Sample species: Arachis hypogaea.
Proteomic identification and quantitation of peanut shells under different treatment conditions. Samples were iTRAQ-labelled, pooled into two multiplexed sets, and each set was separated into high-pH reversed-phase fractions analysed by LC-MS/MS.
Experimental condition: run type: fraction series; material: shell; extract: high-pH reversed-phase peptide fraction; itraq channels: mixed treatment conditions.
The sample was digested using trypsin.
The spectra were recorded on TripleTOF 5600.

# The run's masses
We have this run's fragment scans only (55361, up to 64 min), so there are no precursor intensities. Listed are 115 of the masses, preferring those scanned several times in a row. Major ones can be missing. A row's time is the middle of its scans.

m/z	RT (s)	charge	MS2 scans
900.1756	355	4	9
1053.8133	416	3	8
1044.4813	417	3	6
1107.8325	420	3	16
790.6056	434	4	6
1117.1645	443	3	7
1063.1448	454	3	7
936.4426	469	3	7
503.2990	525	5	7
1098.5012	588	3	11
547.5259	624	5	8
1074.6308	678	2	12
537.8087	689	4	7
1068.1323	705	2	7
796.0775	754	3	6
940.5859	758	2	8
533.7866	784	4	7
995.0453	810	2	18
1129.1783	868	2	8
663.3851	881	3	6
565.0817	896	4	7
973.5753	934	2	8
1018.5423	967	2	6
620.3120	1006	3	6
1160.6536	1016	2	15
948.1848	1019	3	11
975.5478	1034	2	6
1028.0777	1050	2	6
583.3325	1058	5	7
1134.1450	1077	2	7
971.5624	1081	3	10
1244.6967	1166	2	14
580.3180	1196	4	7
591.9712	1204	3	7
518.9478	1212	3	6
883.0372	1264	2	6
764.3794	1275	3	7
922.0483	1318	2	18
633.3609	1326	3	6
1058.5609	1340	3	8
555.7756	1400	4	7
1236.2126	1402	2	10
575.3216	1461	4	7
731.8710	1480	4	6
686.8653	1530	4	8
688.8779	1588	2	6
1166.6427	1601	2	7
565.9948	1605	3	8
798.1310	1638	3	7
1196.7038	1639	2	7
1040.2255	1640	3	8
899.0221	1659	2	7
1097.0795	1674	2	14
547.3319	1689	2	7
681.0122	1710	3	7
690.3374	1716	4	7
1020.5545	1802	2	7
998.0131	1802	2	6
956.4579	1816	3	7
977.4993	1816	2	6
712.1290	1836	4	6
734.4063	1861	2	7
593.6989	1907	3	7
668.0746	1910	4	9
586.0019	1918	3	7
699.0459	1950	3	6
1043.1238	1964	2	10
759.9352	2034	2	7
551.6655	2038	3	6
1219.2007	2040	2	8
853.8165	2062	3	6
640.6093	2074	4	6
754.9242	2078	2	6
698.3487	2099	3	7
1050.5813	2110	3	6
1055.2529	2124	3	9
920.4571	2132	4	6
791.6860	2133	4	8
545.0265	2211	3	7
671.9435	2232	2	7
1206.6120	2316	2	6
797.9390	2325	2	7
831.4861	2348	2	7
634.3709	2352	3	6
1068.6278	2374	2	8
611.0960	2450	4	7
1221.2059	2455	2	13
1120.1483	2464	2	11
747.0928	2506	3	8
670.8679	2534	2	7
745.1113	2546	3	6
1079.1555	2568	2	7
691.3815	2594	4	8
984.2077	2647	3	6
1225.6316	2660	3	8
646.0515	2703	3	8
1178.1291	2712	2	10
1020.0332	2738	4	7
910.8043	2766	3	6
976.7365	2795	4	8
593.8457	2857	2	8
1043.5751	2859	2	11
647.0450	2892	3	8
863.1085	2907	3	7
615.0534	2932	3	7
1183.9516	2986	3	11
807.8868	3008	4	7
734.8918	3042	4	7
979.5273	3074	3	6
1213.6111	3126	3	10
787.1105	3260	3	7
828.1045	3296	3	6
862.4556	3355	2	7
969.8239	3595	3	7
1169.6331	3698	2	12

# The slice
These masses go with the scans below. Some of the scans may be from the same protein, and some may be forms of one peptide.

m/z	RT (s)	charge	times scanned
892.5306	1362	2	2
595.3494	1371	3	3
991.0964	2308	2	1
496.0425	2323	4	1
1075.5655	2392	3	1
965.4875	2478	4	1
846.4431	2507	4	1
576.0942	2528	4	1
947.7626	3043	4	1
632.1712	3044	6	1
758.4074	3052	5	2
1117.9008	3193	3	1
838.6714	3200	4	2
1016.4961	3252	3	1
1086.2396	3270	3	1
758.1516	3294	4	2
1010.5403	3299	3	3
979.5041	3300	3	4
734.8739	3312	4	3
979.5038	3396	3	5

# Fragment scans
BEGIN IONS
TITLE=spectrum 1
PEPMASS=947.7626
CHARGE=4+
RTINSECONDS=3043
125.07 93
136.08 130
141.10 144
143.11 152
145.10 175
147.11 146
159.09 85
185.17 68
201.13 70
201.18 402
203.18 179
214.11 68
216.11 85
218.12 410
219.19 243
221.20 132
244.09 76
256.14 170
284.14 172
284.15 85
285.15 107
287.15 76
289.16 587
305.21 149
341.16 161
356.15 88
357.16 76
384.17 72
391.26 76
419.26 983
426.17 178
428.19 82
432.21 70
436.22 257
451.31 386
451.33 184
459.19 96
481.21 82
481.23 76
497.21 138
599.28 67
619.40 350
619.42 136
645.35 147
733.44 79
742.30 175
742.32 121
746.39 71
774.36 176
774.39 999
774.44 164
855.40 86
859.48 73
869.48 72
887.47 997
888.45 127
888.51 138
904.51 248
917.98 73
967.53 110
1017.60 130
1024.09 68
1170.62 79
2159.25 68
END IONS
What each peak is: 451.31 = y(1); 967.53 = y(12)^2+; 1024.09 = y(13)^2+; 419.26 = b(1); 645.35 = b(3); 774.39 = b(4); 887.47 = b(5); 1170.62 = b(7); 869.48 = b(5)-H2O; 391.26 = a(1); 746.39 = a(4); 859.48 = a(5); 244.09 = int. GAD; 341.16 = int. PWG; 356.15 = int. PEE; 428.19 = int. PWGS; 159.09 = Imm-W; 305.21 = tag ion
Match: [iTRAQ8plex]-NPEEIPWGSAGADIIVESTGVFTDK[iTRAQ8plex]DK[iTRAQ8plex]
Est. probability: 0.90
From: Glyceraldehyde-3-phosphate dehydrogenase (Ahy_A03g014022, A0A445DWQ9)

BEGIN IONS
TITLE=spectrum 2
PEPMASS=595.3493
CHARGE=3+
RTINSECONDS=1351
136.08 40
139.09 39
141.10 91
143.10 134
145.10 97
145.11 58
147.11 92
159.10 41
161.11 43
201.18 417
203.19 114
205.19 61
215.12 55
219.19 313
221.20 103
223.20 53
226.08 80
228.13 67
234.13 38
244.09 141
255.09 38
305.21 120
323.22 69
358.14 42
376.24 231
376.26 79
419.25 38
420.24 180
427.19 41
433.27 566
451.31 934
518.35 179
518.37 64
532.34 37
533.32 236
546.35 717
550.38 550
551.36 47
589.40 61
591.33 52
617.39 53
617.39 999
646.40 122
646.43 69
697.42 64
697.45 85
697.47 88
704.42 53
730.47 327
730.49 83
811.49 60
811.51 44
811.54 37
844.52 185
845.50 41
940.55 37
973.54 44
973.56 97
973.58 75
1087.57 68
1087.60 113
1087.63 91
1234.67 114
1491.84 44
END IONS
What each peak is: 451.31 = y(1); 550.38 = y(2); 697.45 = y(3); 811.51 = y(4); 940.55 = y(5); 376.24 = b(1); 433.27 = b(2); 546.35 = b(3); 617.39 = b(4); 730.47 = b(5); 844.52 = b(6); 973.56 = b(7); 1087.60 = b(8); 1234.67 = b(9); 518.35 = a(3); 589.40 = a(4); 228.13 = int. LN; 305.21 = tag ion
Match: [iTRAQ8plex]-AGIALNENFVK[iTRAQ8plex]
Est. probability: 0.99
From: a variant or close relative of Glyceraldehyde-3-phosphate dehydrogenase (Ahy_A03g014022, A0A445DWQ9)

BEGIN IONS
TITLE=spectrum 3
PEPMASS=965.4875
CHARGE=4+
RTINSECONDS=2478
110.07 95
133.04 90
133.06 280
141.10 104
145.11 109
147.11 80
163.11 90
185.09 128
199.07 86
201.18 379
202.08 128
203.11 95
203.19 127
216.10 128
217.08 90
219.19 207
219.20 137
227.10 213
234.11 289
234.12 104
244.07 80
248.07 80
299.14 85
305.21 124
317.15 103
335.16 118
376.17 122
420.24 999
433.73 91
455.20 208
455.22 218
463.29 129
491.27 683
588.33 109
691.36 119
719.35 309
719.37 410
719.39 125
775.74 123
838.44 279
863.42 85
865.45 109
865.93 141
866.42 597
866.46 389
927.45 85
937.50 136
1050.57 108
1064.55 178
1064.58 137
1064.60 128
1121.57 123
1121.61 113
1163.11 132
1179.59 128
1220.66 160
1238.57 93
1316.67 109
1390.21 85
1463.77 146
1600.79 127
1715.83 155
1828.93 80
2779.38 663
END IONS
What each peak is: 133.06 = y(1); 234.11 = y(2); 335.16 = y(3); 420.24 = b(1); 491.27 = b(2); 588.33 = b(3); 719.37 = b(4); 1064.58 = b(7); 1121.61 = b(8); 1220.66 = b(9); 1463.77 = b(11); 1600.79 = b(12); 865.45 = b(13)^2+; 1163.11 = b(15)^2+; 775.74 = b(15)^3+; 2779.38 = b(19); 1390.21 = b(19)^2+; 216.10 = y(2)-H2O; 217.08 = y(2)-NH3; 317.15 = y(3)-H2O; 202.08 = int. SN; 110.07 = Imm-H; 133.04 = Imm-C(cam)
Match: [iTRAQ8plex]-DAPMFVVGVNEHEYK[iTRAQ8plex]PELDIISNASC[Carbamidomethyl]TTN
Est. probability: 0.99
From: Glyceraldehyde-3-phosphate dehydrogenase (Ahy_A03g014022, A0A445DWQ9)

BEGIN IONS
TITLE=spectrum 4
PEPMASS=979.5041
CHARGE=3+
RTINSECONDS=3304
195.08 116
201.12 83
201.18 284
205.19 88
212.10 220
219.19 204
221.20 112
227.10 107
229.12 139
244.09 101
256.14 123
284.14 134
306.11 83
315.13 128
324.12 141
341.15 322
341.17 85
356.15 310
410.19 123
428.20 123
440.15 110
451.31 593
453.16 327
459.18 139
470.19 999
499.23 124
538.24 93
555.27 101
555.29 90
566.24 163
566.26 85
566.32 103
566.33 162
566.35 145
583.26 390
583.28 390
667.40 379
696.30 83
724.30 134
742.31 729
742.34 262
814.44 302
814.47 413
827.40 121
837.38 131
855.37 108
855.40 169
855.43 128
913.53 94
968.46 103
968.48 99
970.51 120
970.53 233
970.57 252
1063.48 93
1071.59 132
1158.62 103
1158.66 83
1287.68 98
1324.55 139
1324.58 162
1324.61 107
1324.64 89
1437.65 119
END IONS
What each peak is: 451.31 = y(1); 566.35 = y(2); 667.40 = y(3); 814.47 = y(4); 913.53 = y(5); 970.57 = y(6); 1071.59 = y(7); 1158.62 = y(8); 1287.68 = y(9); 212.10 = b(2); 341.15 = b(3); 470.19 = b(4); 583.26 = b(5); 1324.58 = b(13); 1437.65 = b(14); 195.08 = b(2)-NH3; 324.12 = b(3)-NH3; 453.16 = b(4)-NH3; 566.24 = b(5)-NH3; 1063.48 = b(10)-H2O; 227.10 = int. PE; 229.12 = int. DI; 256.14 = int. PW-CO; 284.14 = int. PW; 356.15 = int. PEE; 499.23 = int. PWGSA
Match: NPEEIPWGSAGADIIVESTGVFTDK[iTRAQ8plex]
Est. probability: 0.99
From: Glyceraldehyde-3-phosphate dehydrogenase (Ahy_A03g014022, A0A445DWQ9)

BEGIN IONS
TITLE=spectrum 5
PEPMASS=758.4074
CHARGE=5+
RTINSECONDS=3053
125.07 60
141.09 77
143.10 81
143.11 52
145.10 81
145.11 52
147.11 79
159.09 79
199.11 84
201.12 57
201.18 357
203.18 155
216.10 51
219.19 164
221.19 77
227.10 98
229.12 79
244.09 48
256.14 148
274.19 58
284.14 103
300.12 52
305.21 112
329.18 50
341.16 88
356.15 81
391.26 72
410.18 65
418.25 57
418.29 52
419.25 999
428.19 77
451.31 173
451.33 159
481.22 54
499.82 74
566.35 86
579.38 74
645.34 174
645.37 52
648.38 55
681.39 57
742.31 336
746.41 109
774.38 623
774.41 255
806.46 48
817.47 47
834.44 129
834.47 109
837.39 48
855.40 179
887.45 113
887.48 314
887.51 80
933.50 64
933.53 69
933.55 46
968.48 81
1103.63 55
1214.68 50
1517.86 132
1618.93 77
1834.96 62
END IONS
Same neutral mass as scan 1, at another charge and at about the same time. Recurring here: scan 1's b(1), b(3), b(4), b(5) and y(1).
What each peak is: 451.31 = y(1); 566.35 = y(2); 499.82 = y(3)^2+; 1214.68 = y(5); 681.39 = y(6)^2+; 1517.86 = y(8); 1618.93 = y(9); 1834.96 = y(11); 419.25 = b(1); 645.34 = b(3); 774.38 = b(4); 887.48 = b(5); 391.26 = a(1); 244.09 = int. GAD; 428.19 = int. PWGS; 159.09 = Imm-W; 305.21 = tag ion
Match: [iTRAQ8plex]-NPEEIPWGSAGADIIVESTGVFTDK[iTRAQ8plex]DK[iTRAQ8plex]
Est. probability: 0.90
From: Glyceraldehyde-3-phosphate dehydrogenase (Ahy_A03g014022, A0A445DWQ9)

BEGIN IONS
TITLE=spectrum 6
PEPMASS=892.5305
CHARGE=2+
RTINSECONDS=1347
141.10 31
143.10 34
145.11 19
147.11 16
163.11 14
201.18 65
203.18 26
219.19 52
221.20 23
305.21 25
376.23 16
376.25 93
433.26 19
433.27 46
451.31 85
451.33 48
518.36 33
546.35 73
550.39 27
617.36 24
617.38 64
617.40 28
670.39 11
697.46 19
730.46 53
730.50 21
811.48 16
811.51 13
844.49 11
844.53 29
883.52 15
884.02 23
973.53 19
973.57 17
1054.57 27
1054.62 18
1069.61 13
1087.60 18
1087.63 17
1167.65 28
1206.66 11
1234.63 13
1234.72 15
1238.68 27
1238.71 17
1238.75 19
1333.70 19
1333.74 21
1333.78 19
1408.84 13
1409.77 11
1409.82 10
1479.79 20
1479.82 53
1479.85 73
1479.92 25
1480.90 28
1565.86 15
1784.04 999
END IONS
The same neutral mass as scan 2, at another charge and at about the same time. Recurring here: scan 2's b(4), b(5), b(6), b(7), b(8), y(1), y(2) and y(3).
What each peak is: 451.31 = y(1); 550.39 = y(2); 697.46 = y(3); 1054.57 = y(6); 1167.65 = y(7); 1238.71 = y(8); 376.25 = b(1); 433.27 = b(2); 546.35 = b(3); 617.38 = b(4); 730.46 = b(5); 844.53 = b(6); 973.57 = b(7); 1087.60 = b(8); 1333.74 = b(10); 1333.78 = y(9)-H2O; 1069.61 = b(8)-H2O; 518.36 = a(3); 883.52 = prec-H2O^2+; 884.02 = prec-NH3^2+; 1784.04 = prec; 305.21 = tag ion
Match: [iTRAQ8plex]-AGIALNENFVK[iTRAQ8plex]
Est. probability: 0.99
From: a variant or close relative of Glyceraldehyde-3-phosphate dehydrogenase (Ahy_A03g014022, A0A445DWQ9)

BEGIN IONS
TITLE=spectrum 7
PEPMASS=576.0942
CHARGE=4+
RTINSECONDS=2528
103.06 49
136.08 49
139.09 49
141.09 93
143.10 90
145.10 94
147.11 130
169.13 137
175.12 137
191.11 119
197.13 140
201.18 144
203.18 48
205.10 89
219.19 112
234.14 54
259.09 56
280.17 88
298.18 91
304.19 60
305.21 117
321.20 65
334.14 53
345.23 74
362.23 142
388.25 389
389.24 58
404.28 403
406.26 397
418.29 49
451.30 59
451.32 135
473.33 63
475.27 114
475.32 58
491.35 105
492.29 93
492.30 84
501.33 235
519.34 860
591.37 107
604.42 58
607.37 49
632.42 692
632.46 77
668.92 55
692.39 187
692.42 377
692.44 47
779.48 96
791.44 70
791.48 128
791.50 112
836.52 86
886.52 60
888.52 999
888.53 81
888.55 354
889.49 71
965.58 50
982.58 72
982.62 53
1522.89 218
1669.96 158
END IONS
What each peak is: 175.12 = y(1); 345.23 = y(3); 492.29 = y(4); 591.37 = y(5); 692.42 = y(6); 791.48 = y(7); 668.92 = y(9)^2+; 1522.89 = y(11); 1669.96 = y(12); 406.26 = b(1); 519.34 = b(2); 632.42 = b(3); 779.48 = b(4); 836.52 = b(5); 475.27 = y(4)-NH3; 886.52 = y(8)-H2O; 501.33 = b(2)-H2O; 491.35 = a(2); 604.42 = a(3); 205.10 = int. FG; 334.14 = int. FGE; 305.21 = tag ion
Match: [iTRAQ8plex]-TLLFGEK[iTRAQ8plex]P[Oxidation]VTVFGIR
Est. probability: 0.75
Lower-ranked matches: something unlisted [0.25]
From: Glyceraldehyde-3-phosphate dehydrogenase (Ahy_A03g014022, A0A445DWQ9), if the peptide is right

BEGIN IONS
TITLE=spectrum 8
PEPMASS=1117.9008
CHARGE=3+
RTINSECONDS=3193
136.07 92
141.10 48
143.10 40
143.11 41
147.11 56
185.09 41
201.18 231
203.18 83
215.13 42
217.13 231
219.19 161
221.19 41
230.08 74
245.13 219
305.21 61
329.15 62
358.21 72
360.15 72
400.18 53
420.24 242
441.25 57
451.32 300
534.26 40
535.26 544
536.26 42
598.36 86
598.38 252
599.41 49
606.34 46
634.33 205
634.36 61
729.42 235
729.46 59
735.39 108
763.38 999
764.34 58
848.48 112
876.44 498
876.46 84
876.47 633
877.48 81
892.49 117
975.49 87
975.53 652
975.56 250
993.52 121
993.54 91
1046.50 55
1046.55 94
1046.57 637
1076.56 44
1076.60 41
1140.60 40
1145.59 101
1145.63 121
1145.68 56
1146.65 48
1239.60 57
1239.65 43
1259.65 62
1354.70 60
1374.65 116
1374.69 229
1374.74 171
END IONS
What each peak is: 451.32 = y(1); 598.38 = y(2); 729.42 = y(3); 892.49 = y(4); 993.54 = y(5); 420.24 = b(1); 535.26 = b(2); 634.33 = b(3); 763.38 = b(4); 876.46 = b(5); 975.53 = b(6); 1046.57 = b(7); 1145.63 = b(8); 1374.69 = b(10); 606.34 = a(3); 217.13 = int. PF-CO; 245.13 = int. PF; 360.15 = int. DPF; 400.18 = int. AVND; 136.07 = Imm-Y; 305.21 = tag ion
Match: [iTRAQ8plex]-DDVELVAVNDPFITTDYM[Oxidation]TYMFK[iTRAQ8plex]
Est. probability: 0.99
From: Glyceraldehyde-3-phosphate dehydrogenase (Ahy_A03g014022, A0A445DWQ9)

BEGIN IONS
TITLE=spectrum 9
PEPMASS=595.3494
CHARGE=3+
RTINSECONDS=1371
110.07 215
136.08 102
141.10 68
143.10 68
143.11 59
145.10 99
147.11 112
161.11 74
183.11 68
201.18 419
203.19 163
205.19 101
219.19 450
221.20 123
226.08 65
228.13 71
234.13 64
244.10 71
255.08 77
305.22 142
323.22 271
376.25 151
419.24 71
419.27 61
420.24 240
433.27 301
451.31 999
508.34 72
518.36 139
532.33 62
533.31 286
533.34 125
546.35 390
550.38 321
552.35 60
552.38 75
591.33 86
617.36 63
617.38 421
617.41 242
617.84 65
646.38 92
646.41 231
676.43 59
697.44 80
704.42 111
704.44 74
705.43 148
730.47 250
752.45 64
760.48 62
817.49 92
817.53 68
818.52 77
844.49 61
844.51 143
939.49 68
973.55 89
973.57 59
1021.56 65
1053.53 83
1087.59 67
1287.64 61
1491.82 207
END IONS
The same precursor as scan 2 and at about the same time. The peaks in common include that scan's b(3), b(4), b(5), b(6), b(7), b(8), y(1) and y(2).
What each peak is: 451.31 = y(1); 550.38 = y(2); 376.25 = b(1); 433.27 = b(2); 546.35 = b(3); 617.38 = b(4); 730.47 = b(5); 844.51 = b(6); 973.55 = b(7); 1087.59 = b(8); 518.36 = a(3)
Match: [iTRAQ8plex]-AGIALNENFVK[iTRAQ8plex]
Est. probability: 0.99
From: a variant or close relative of Glyceraldehyde-3-phosphate dehydrogenase (Ahy_A03g014022, A0A445DWQ9)

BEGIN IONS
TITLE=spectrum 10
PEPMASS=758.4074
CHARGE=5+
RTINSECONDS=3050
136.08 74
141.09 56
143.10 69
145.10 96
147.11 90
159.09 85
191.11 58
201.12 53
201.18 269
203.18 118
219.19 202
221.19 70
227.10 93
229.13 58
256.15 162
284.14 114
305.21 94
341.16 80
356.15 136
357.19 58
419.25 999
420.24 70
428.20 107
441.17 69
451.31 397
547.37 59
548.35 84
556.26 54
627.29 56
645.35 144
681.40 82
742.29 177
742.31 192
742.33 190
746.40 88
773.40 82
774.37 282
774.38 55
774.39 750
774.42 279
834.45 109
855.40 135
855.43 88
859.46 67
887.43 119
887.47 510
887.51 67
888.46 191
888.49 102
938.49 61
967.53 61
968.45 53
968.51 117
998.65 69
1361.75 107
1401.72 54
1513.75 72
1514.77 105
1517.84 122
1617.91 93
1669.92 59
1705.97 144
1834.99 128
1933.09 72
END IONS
Same precursor as scan 5 and at about the same time. Recurring here: that scan's b(1), b(4), b(5), y(1), y(6)^2+, y(8) and y(11).
What each peak is: 451.31 = y(1); 998.65 = y(3); 681.40 = y(6)^2+; 1517.84 = y(8); 1705.97 = y(10); 1834.99 = y(11); 967.53 = y(12)^2+; 419.25 = b(1); 645.35 = b(3); 774.39 = b(4); 887.47 = b(5); 1513.75 = b(12); 341.16 = int. PWG; 356.15 = int. PEE; 159.09 = Imm-W
Match: [iTRAQ8plex]-NPEEIPWGSAGADIIVESTGVFTDK[iTRAQ8plex]DK[iTRAQ8plex]
Est. probability: 0.90
From: Glyceraldehyde-3-phosphate dehydrogenase (Ahy_A03g014022, A0A445DWQ9)

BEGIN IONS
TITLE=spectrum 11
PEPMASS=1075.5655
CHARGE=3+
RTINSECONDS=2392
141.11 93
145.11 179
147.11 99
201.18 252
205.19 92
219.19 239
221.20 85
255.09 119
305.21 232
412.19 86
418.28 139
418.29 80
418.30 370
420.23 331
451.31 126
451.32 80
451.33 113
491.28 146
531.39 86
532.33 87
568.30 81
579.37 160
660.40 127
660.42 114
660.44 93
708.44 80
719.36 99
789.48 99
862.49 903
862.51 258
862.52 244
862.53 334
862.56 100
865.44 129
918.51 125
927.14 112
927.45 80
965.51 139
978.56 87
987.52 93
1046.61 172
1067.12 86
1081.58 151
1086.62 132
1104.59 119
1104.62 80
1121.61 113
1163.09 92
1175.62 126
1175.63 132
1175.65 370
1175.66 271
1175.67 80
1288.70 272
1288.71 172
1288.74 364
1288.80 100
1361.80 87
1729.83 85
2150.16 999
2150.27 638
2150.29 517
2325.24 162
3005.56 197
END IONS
What each peak is: no ion series assigned
Match: unidentified

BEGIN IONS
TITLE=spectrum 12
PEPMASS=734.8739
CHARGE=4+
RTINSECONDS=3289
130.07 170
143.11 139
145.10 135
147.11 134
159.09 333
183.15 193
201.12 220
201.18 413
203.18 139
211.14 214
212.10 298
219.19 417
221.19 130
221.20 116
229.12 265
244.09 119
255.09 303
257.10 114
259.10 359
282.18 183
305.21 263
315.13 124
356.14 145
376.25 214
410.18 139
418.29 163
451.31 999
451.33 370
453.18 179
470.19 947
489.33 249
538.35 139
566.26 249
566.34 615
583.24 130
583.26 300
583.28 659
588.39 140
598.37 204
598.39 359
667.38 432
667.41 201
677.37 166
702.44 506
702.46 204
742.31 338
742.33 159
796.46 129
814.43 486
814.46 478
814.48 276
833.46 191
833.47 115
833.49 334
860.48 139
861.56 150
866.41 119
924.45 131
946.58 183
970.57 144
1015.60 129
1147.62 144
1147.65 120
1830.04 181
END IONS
Same neutral mass as scan 4, in a different charge state and at about the same time. Recurring here: that scan's b(2), b(4), y(1), y(2), y(3) and y(4).
What each peak is: 451.31 = y(1); 566.34 = y(2); 667.38 = y(3); 814.46 = y(4); 212.10 = b(2); 470.19 = b(4); 583.28 = b(5); 866.41 = b(7); 796.46 = y(4)-H2O; 566.26 = b(5)-NH3; 244.09 = int. GAD; 315.13 = int. AGAD; 356.14 = int. PEE; 159.09 = Imm-W; 305.21 = tag ion
Match: NPEEIPWGSAGADIIVESTGVFTDK[iTRAQ8plex]
Est. probability: 0.90
From: Glyceraldehyde-3-phosphate dehydrogenase (Ahy_A03g014022, A0A445DWQ9)

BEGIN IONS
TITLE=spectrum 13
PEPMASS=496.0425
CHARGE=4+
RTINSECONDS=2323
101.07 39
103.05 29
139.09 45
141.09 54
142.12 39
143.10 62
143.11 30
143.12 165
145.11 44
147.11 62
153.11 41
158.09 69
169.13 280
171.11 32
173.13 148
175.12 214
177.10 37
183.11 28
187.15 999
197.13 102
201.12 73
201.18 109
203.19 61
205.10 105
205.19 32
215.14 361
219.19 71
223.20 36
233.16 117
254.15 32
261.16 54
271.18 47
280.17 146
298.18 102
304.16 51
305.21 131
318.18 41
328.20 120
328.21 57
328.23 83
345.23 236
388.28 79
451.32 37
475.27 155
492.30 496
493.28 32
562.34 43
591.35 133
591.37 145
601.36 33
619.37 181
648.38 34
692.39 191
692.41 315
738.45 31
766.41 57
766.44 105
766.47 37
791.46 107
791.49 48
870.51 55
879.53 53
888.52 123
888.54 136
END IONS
What each peak is: 175.12 = y(1); 345.23 = y(3); 492.30 = y(4); 591.37 = y(5); 692.41 = y(6); 791.49 = y(7); 888.54 = y(8); 215.14 = b(2); 328.23 = b(3); 158.09 = y(1)-NH3; 271.18 = y(2)-NH3; 328.20 = y(3)-NH3; 475.27 = y(4)-NH3; 870.51 = y(8)-H2O; 197.13 = b(2)-H2O; 187.15 = a(2); 143.12 = int. GI-CO; 171.11 = int. GI; 173.13 = int. VT-CO; 177.10 = int. FG-CO; 183.11 = int. VT-H2O; 201.12 = int. VT; 205.10 = int. FG; 280.17 = int. PVT-H2O; 298.18 = int. PVT; 318.18 = int. LFG; 601.36 = int. GEK[iTRAQ8plex]-H2O; 619.37 = int. GEK[iTRAQ8plex]
Match: TLLFGEK[iTRAQ8plex]PVTVFGIR
Est. probability: 0.99
From: Glyceraldehyde-3-phosphate dehydrogenase (Ahy_A03g014022, A0A445DWQ9)

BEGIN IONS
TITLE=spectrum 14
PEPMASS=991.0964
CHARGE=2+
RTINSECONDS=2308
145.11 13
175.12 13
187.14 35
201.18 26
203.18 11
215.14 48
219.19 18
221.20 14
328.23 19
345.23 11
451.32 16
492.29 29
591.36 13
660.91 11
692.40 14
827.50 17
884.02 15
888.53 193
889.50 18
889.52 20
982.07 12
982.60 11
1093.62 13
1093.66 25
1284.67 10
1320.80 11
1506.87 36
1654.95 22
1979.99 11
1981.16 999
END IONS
Same neutral mass as scan 13, in a different charge state and at about the same time. The peaks in common include that scan's b(2), b(3), y(1), y(3), y(4), y(5), y(6) and y(8).
What each peak is: 175.12 = y(1); 345.23 = y(3); 492.29 = y(4); 591.36 = y(5); 692.40 = y(6); 888.53 = y(8); 660.91 = y(9)^2+; 1506.87 = y(11); 827.50 = y(12)^2+; 884.02 = y(13)^2+; 215.14 = b(2); 328.23 = b(3); 1093.66 = b(7); 187.14 = a(2); 982.07 = prec-H2O^2+; 982.60 = prec-NH3^2+
Match: TLLFGEK[iTRAQ8plex]PVTVFGIR
Est. probability: 0.99
From: Glyceraldehyde-3-phosphate dehydrogenase (Ahy_A03g014022, A0A445DWQ9)

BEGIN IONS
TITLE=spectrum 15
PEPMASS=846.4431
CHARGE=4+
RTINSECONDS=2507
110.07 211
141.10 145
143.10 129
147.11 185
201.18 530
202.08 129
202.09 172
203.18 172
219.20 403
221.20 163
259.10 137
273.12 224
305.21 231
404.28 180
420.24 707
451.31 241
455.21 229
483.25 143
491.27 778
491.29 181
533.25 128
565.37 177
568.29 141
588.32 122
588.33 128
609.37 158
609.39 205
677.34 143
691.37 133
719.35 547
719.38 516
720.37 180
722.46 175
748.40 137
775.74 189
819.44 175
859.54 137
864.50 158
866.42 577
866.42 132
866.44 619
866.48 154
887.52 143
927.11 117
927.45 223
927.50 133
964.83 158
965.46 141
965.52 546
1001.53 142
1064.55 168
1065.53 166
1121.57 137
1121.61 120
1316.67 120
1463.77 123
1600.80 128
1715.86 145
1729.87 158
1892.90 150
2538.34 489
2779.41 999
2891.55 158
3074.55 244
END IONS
Compared with scan 3, this peptide measures about 476.18 Da lighter. The peaks in common include that scan's b(2), b(3), b(4), b(8), b(11), b(12), b(15)^3+ and b(19).
What each peak is: 719.35 = y(7); 420.24 = b(1); 491.27 = b(2); 588.33 = b(3); 719.38 = b(4); 866.44 = b(5); 965.52 = b(6); 1064.55 = b(7); 1121.61 = b(8); 1463.77 = b(11); 1600.80 = b(12); 1729.87 = b(13); 1892.90 = b(14); 775.74 = b(15)^3+; 2779.41 = b(19); 964.83 = b(20)^3+; 273.12 = y(3)-H2O; 1316.67 = b(10)-H2O; 691.37 = a(4); 455.21 = int. PELD; 568.29 = int. PELDI; 110.07 = Imm-H
Match: [iTRAQ8plex]-DAPMFVVGVNEHEYK[iTRAQ8plex]PELDIISNAS
Est. probability: 0.99
From: Glyceraldehyde-3-phosphate dehydrogenase (Ahy_A03g014022, A0A445DWQ9)

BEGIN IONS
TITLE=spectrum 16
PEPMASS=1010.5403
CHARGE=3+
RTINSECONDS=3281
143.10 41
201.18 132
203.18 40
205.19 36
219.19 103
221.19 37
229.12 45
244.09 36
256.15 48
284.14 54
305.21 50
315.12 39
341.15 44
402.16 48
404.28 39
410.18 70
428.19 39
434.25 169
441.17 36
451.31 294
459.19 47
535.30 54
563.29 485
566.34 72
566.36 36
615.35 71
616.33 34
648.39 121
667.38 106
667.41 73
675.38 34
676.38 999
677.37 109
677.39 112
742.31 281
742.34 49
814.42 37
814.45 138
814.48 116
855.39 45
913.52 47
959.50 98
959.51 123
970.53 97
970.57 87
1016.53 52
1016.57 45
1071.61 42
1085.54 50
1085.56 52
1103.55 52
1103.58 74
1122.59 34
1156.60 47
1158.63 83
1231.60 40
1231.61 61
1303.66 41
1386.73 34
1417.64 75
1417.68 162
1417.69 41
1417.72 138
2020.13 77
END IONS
Against scan 4, the neutral mass is about 93.11 Da heavier. The peaks in common include scan 4's y(1), y(2), y(5), y(6), y(7) and y(8). Shifted by that mass: that scan's b(3) to 434.25 (b(1) here), b(4) to 563.29 (b(2) here), b(5) to 676.38 (b(3) here), b(13) to 1417.69 (b(11) here).
What each peak is: 451.31 = y(1); 566.34 = y(2); 814.45 = y(4); 913.52 = y(5); 970.57 = y(6); 1071.61 = y(7); 1158.63 = y(8); 1386.73 = y(10); 434.25 = b(1); 563.29 = b(2); 676.38 = b(3); 959.51 = b(5); 1016.53 = b(6); 1103.58 = b(7); 1231.61 = b(9); 1417.69 = b(11); 1085.56 = b(7)-H2O; 1156.60 = b(8)-H2O; 535.30 = a(2); 648.39 = a(3); 229.12 = int. DI; 244.09 = int. GAD; 256.15 = int. PW-CO; 284.14 = int. PW; 305.21 = tag ion
Match: [iTRAQ8plex]-EEIPWGSAGADIIVESTGVFTDK[iTRAQ8plex]
Est. probability: 0.99
From: Glyceraldehyde-3-phosphate dehydrogenase (Ahy_A03g014022, A0A445DWQ9)

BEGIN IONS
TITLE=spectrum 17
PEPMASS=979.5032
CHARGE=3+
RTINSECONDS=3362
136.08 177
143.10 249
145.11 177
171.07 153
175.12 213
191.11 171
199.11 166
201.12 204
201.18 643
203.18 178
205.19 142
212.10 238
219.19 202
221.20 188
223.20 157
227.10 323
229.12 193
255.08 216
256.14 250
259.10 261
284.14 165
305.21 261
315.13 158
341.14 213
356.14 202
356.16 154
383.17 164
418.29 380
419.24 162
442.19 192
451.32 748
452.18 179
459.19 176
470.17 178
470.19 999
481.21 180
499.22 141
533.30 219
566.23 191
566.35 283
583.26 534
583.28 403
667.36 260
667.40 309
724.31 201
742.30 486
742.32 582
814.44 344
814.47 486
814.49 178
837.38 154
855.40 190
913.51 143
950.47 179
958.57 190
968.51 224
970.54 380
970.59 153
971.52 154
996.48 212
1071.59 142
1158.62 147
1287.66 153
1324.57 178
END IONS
The same precursor as scan 4. Shared peaks include scan 4's y(1), y(2), y(3), y(4), y(5), y(7), y(8) and y(9).
What each peak is: 451.32 = y(1); 566.35 = y(2); 667.40 = y(3); 814.47 = y(4); 913.51 = y(5); 970.54 = y(6); 1071.59 = y(7); 1158.62 = y(8); 1287.66 = y(9); 212.10 = b(2); 341.14 = b(3); 470.19 = b(4); 583.28 = b(5); 1324.57 = b(13); 452.18 = b(4)-H2O; 499.22 = int. PWGSA
Match: NPEEIPWGSAGADIIVESTGVFTDK[iTRAQ8plex]
Est. probability: 0.99
From: Glyceraldehyde-3-phosphate dehydrogenase (Ahy_A03g014022, A0A445DWQ9)

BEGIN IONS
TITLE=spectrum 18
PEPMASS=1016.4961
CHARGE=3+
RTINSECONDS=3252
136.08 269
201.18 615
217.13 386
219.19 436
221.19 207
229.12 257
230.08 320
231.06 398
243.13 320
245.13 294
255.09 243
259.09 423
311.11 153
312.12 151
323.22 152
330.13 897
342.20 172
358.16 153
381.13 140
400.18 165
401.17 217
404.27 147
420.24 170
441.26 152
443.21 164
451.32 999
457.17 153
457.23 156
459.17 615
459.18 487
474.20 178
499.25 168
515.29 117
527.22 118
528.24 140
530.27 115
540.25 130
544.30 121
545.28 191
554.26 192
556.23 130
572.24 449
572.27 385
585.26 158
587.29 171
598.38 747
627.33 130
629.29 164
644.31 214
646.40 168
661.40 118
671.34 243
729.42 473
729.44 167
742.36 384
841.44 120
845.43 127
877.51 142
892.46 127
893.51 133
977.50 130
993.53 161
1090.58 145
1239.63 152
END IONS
Compared with scan 8, this peptide measures about 304.21 Da lighter. The peaks in common include that scan's y(1), y(2), y(3) and y(5). Shifted by that mass: scan 8's b(4) to 459.17, b(7) to 742.36.
What each peak is: 451.32 = y(1); 598.38 = y(2); 729.42 = y(3); 993.53 = y(5); 231.06 = b(2); 330.13 = b(3); 459.17 = b(4); 671.34 = b(6); 742.36 = b(7); 841.44 = b(8); 1239.63 = y(7)-CH4SO; 312.12 = b(3)-H2O; 554.26 = b(5)-H2O; 342.20 = int. VEL; 400.18 = int. AVND; 136.08 = Imm-Y
Match: DDVELVAVNDPFITTDYM[Oxidation]TYMFK[iTRAQ8plex]
Est. probability: 0.85
Lower-ranked matches: something unlisted [0.15]
From: Glyceraldehyde-3-phosphate dehydrogenase (Ahy_A03g014022, A0A445DWQ9)

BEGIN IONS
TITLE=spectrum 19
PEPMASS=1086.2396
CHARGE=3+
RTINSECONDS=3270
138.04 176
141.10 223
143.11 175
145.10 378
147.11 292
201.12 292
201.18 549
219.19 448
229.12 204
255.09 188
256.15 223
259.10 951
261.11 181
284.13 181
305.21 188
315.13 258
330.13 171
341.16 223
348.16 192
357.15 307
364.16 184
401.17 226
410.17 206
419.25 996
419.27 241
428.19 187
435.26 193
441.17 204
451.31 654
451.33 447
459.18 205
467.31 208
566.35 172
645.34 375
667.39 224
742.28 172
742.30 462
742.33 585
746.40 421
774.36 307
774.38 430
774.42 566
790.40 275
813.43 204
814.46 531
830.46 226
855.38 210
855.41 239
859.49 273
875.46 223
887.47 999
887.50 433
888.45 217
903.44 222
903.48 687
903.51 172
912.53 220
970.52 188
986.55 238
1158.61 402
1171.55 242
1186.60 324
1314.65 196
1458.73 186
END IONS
What each peak is: 451.31 = y(1); 566.35 = y(2); 667.39 = y(3); 814.46 = y(4); 1158.61 = y(8); 419.25 = b(1); 645.34 = b(3); 774.38 = b(4); 887.47 = b(5); 1186.60 = b(7); 1458.73 = b(11); 357.15 = int. PW[Oxidation]G; 305.21 = tag ion
Match: [iTRAQ8plex]-NPEEIPW[Oxidation]GSAGADIIVESTGVFTDK[iTRAQ8plex]
Est. probability: 0.20
Lower-ranked matches: [iTRAQ8plex]-NPEEIP[Oxidation]WGSAGADIIVESTGVFTDK[iTRAQ8plex] [0.15]; something unlisted [0.65]
From: Glyceraldehyde-3-phosphate dehydrogenase (Ahy_A03g014022, A0A445DWQ9), if the peptide is right

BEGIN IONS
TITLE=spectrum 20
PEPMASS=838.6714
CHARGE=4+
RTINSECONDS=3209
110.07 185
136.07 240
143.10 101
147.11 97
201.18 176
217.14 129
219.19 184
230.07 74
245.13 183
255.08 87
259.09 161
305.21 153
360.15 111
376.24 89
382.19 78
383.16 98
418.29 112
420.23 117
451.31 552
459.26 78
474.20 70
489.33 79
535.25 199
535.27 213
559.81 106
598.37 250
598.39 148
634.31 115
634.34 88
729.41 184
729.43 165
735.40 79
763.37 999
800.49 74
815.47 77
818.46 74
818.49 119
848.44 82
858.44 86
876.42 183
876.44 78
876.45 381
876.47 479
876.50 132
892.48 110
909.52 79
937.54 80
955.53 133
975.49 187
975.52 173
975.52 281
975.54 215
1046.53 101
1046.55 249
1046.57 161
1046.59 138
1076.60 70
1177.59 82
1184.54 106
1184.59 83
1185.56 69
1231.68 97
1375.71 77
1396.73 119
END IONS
Same neutral mass as scan 8, at another charge and at about the same time. The peaks in common include scan 8's b(3), b(4), b(5), b(6), b(7), y(2), y(3) and y(4).
What each peak is: 598.39 = y(2); 729.43 = y(3); 892.48 = y(4); 535.27 = b(2); 634.34 = b(3); 763.37 = b(4); 876.47 = b(5); 975.54 = b(6); 1046.57 = b(7); 975.52 = y(5)-H2O; 858.44 = b(5)-H2O; 474.20 = int. NDPF; 136.07 = Imm-Y
Match: [iTRAQ8plex]-DDVELVAVNDPFITTDYM[Oxidation]TYMFK[iTRAQ8plex]
Est. probability: 0.85
Lower-ranked matches: something unlisted [0.15]
From: Glyceraldehyde-3-phosphate dehydrogenase (Ahy_A03g014022, A0A445DWQ9)

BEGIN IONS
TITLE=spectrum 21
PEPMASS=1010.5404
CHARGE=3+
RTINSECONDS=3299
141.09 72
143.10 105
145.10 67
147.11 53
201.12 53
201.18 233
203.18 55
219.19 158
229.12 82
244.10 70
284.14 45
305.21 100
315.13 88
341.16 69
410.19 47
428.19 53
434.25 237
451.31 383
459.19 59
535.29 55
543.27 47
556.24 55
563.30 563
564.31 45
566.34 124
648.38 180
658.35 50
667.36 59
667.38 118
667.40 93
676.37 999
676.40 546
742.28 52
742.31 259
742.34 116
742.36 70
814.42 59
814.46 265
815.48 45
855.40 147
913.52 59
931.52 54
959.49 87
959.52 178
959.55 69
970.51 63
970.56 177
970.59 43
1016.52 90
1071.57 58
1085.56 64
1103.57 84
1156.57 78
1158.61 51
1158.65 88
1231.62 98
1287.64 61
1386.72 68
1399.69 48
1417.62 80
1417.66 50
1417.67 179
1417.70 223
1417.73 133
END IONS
Same precursor as scan 16 and at about the same time. Recurring here: scan 16's b(11), y(1), y(2), y(4), y(5), y(6), y(8) and y(10).
What each peak is: 451.31 = y(1); 566.34 = y(2); 667.40 = y(3); 814.46 = y(4); 913.52 = y(5); 970.56 = y(6); 1158.61 = y(8); 1386.72 = y(10); 434.25 = b(1); 563.30 = b(2); 676.37 = b(3); 959.52 = b(5); 1016.52 = b(6); 1103.57 = b(7); 1231.62 = b(9); 1417.70 = b(11); 1085.56 = b(7)-H2O; 1399.69 = b(11)-H2O; 535.29 = a(2); 648.38 = a(3); 931.52 = a(5); 201.12 = int. DI-CO; 229.12 = int. DI; 284.14 = int. PW; 341.16 = int. PWG; 305.21 = tag ion
Match: [iTRAQ8plex]-EEIPWGSAGADIIVESTGVFTDK[iTRAQ8plex]
Est. probability: 0.99
From: Glyceraldehyde-3-phosphate dehydrogenase (Ahy_A03g014022, A0A445DWQ9)

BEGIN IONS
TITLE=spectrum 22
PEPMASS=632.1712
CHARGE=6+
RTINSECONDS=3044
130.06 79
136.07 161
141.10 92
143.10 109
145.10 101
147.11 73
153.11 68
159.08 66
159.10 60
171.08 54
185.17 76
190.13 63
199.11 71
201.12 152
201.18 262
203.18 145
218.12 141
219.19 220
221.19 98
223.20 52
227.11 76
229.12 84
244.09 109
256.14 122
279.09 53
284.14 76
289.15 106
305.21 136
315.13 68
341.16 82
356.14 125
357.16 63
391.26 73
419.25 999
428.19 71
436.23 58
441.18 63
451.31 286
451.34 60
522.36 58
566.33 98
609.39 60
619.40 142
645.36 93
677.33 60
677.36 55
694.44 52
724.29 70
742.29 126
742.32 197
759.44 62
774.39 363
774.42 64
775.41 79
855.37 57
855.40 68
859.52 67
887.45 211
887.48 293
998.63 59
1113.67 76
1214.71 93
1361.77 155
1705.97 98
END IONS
Same neutral mass as scan 5, in a different charge state and at about the same time. Recurring here: that scan's b(1), b(4), b(5), y(1) and y(5).
What each peak is: 451.31 = y(1); 566.33 = y(2); 998.63 = y(3); 1113.67 = y(4); 1214.71 = y(5); 1361.77 = y(6); 759.44 = y(8)^2+; 1705.97 = y(10); 419.25 = b(1); 645.36 = b(3); 774.39 = b(4); 887.48 = b(5); 391.26 = a(1); 244.09 = int. GAD; 315.13 = int. AGAD; 356.14 = int. PEE
Match: [iTRAQ8plex]-NPEEIPWGSAGADIIVESTGVFTDK[iTRAQ8plex]DK[iTRAQ8plex]
Est. probability: 0.90
From: Glyceraldehyde-3-phosphate dehydrogenase (Ahy_A03g014022, A0A445DWQ9)

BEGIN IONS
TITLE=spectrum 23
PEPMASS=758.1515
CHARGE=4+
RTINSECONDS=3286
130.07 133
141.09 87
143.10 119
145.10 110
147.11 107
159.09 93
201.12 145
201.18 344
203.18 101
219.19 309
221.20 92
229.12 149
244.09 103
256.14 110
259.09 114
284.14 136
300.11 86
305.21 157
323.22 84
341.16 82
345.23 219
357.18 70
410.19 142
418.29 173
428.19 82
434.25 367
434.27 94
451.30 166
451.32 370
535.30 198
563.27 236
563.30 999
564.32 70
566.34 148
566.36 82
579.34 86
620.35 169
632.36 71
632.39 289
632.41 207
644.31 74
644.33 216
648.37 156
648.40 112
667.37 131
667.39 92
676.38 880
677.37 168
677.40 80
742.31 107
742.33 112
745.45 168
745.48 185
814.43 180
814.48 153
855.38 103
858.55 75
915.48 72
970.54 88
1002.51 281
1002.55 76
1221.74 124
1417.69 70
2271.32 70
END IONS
Same neutral mass as scan 16, in a different charge state and at about the same time. Recurring here: that scan's b(1), b(2), b(3), b(11), y(1), y(2) and y(6).
What each peak is: 451.32 = y(1); 566.34 = y(2); 667.39 = y(3); 970.54 = y(6); 644.33 = y(9)^2+; 434.25 = b(1); 563.30 = b(2); 676.38 = b(3); 1417.69 = b(11); 535.30 = a(2); 648.37 = a(3); 244.09 = int. GAD; 341.16 = int. PWG; 357.18 = int. GADI; 159.09 = Imm-W; 305.21 = tag ion
Match: [iTRAQ8plex]-EEIPWGSAGADIIVESTGVFTDK[iTRAQ8plex]
Est. probability: 0.90
From: Glyceraldehyde-3-phosphate dehydrogenase (Ahy_A03g014022, A0A445DWQ9)

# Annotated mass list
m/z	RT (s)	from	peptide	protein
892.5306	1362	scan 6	[iTRAQ8plex]-AGIALNENFVK[iTRAQ8plex]	a variant or close relative of Glyceraldehyde-3-phosphate dehydrogenase (A0A445DWQ9)
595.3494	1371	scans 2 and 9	[iTRAQ8plex]-AGIALNENFVK[iTRAQ8plex]	a variant or close relative of Glyceraldehyde-3-phosphate dehydrogenase (A0A445DWQ9)
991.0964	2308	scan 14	TLLFGEK[iTRAQ8plex]PVTVFGIR	Glyceraldehyde-3-phosphate dehydrogenase (A0A445DWQ9)
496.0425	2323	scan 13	TLLFGEK[iTRAQ8plex]PVTVFGIR	Glyceraldehyde-3-phosphate dehydrogenase (A0A445DWQ9)
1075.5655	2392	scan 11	no label	-
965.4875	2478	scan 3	[iTRAQ8plex]-DAPMFVVGVNEHEYK[iTRAQ8plex]PELDIISNASC[Carbamidomethyl]TTN	Glyceraldehyde-3-phosphate dehydrogenase (A0A445DWQ9)
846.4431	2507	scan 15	[iTRAQ8plex]-DAPMFVVGVNEHEYK[iTRAQ8plex]PELDIISNAS	Glyceraldehyde-3-phosphate dehydrogenase (A0A445DWQ9)
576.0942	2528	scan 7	[iTRAQ8plex]-TLLFGEK[iTRAQ8plex]P[Oxidation]VTVFGIR (uncertain)	Glyceraldehyde-3-phosphate dehydrogenase (A0A445DWQ9), if the peptide is right
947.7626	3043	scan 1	[iTRAQ8plex]-NPEEIPWGSAGADIIVESTGVFTDK[iTRAQ8plex]DK[iTRAQ8plex]	Glyceraldehyde-3-phosphate dehydrogenase (A0A445DWQ9)
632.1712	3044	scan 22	[iTRAQ8plex]-NPEEIPWGSAGADIIVESTGVFTDK[iTRAQ8plex]DK[iTRAQ8plex]	Glyceraldehyde-3-phosphate dehydrogenase (A0A445DWQ9)
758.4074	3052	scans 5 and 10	[iTRAQ8plex]-NPEEIPWGSAGADIIVESTGVFTDK[iTRAQ8plex]DK[iTRAQ8plex]	Glyceraldehyde-3-phosphate dehydrogenase (A0A445DWQ9)
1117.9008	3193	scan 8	[iTRAQ8plex]-DDVELVAVNDPFITTDYM[Oxidation]TYMFK[iTRAQ8plex]	Glyceraldehyde-3-phosphate dehydrogenase (A0A445DWQ9)
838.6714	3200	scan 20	[iTRAQ8plex]-DDVELVAVNDPFITTDYM[Oxidation]TYMFK[iTRAQ8plex]	Glyceraldehyde-3-phosphate dehydrogenase (A0A445DWQ9)
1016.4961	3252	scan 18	DDVELVAVNDPFITTDYM[Oxidation]TYMFK[iTRAQ8plex]	Glyceraldehyde-3-phosphate dehydrogenase (A0A445DWQ9)
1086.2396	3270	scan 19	[iTRAQ8plex]-NPEEIPW[Oxidation]GSAGADIIVESTGVFTDK[iTRAQ8plex] (only a guess)	Glyceraldehyde-3-phosphate dehydrogenase (A0A445DWQ9), if the peptide is right
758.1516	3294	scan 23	[iTRAQ8plex]-EEIPWGSAGADIIVESTGVFTDK[iTRAQ8plex]	Glyceraldehyde-3-phosphate dehydrogenase (A0A445DWQ9)
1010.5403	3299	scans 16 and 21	[iTRAQ8plex]-EEIPWGSAGADIIVESTGVFTDK[iTRAQ8plex]	Glyceraldehyde-3-phosphate dehydrogenase (A0A445DWQ9)
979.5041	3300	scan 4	NPEEIPWGSAGADIIVESTGVFTDK[iTRAQ8plex]	Glyceraldehyde-3-phosphate dehydrogenase (A0A445DWQ9)
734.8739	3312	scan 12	NPEEIPWGSAGADIIVESTGVFTDK[iTRAQ8plex]	Glyceraldehyde-3-phosphate dehydrogenase (A0A445DWQ9)
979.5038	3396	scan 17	NPEEIPWGSAGADIIVESTGVFTDK[iTRAQ8plex]	Glyceraldehyde-3-phosphate dehydrogenase (A0A445DWQ9)

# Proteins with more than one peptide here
- Scans 1, 2, 3, 4, 5, 6, 8, 9, 10, 12, 13, 14, 15, 16, 17, 18, 20, 21, 22 and 23: 8 peptides of Glyceraldehyde-3-phosphate dehydrogenase (Ahy_A03g014022, A0A445DWQ9) or of its close relatives. Scans 7 and 19 may belong here too.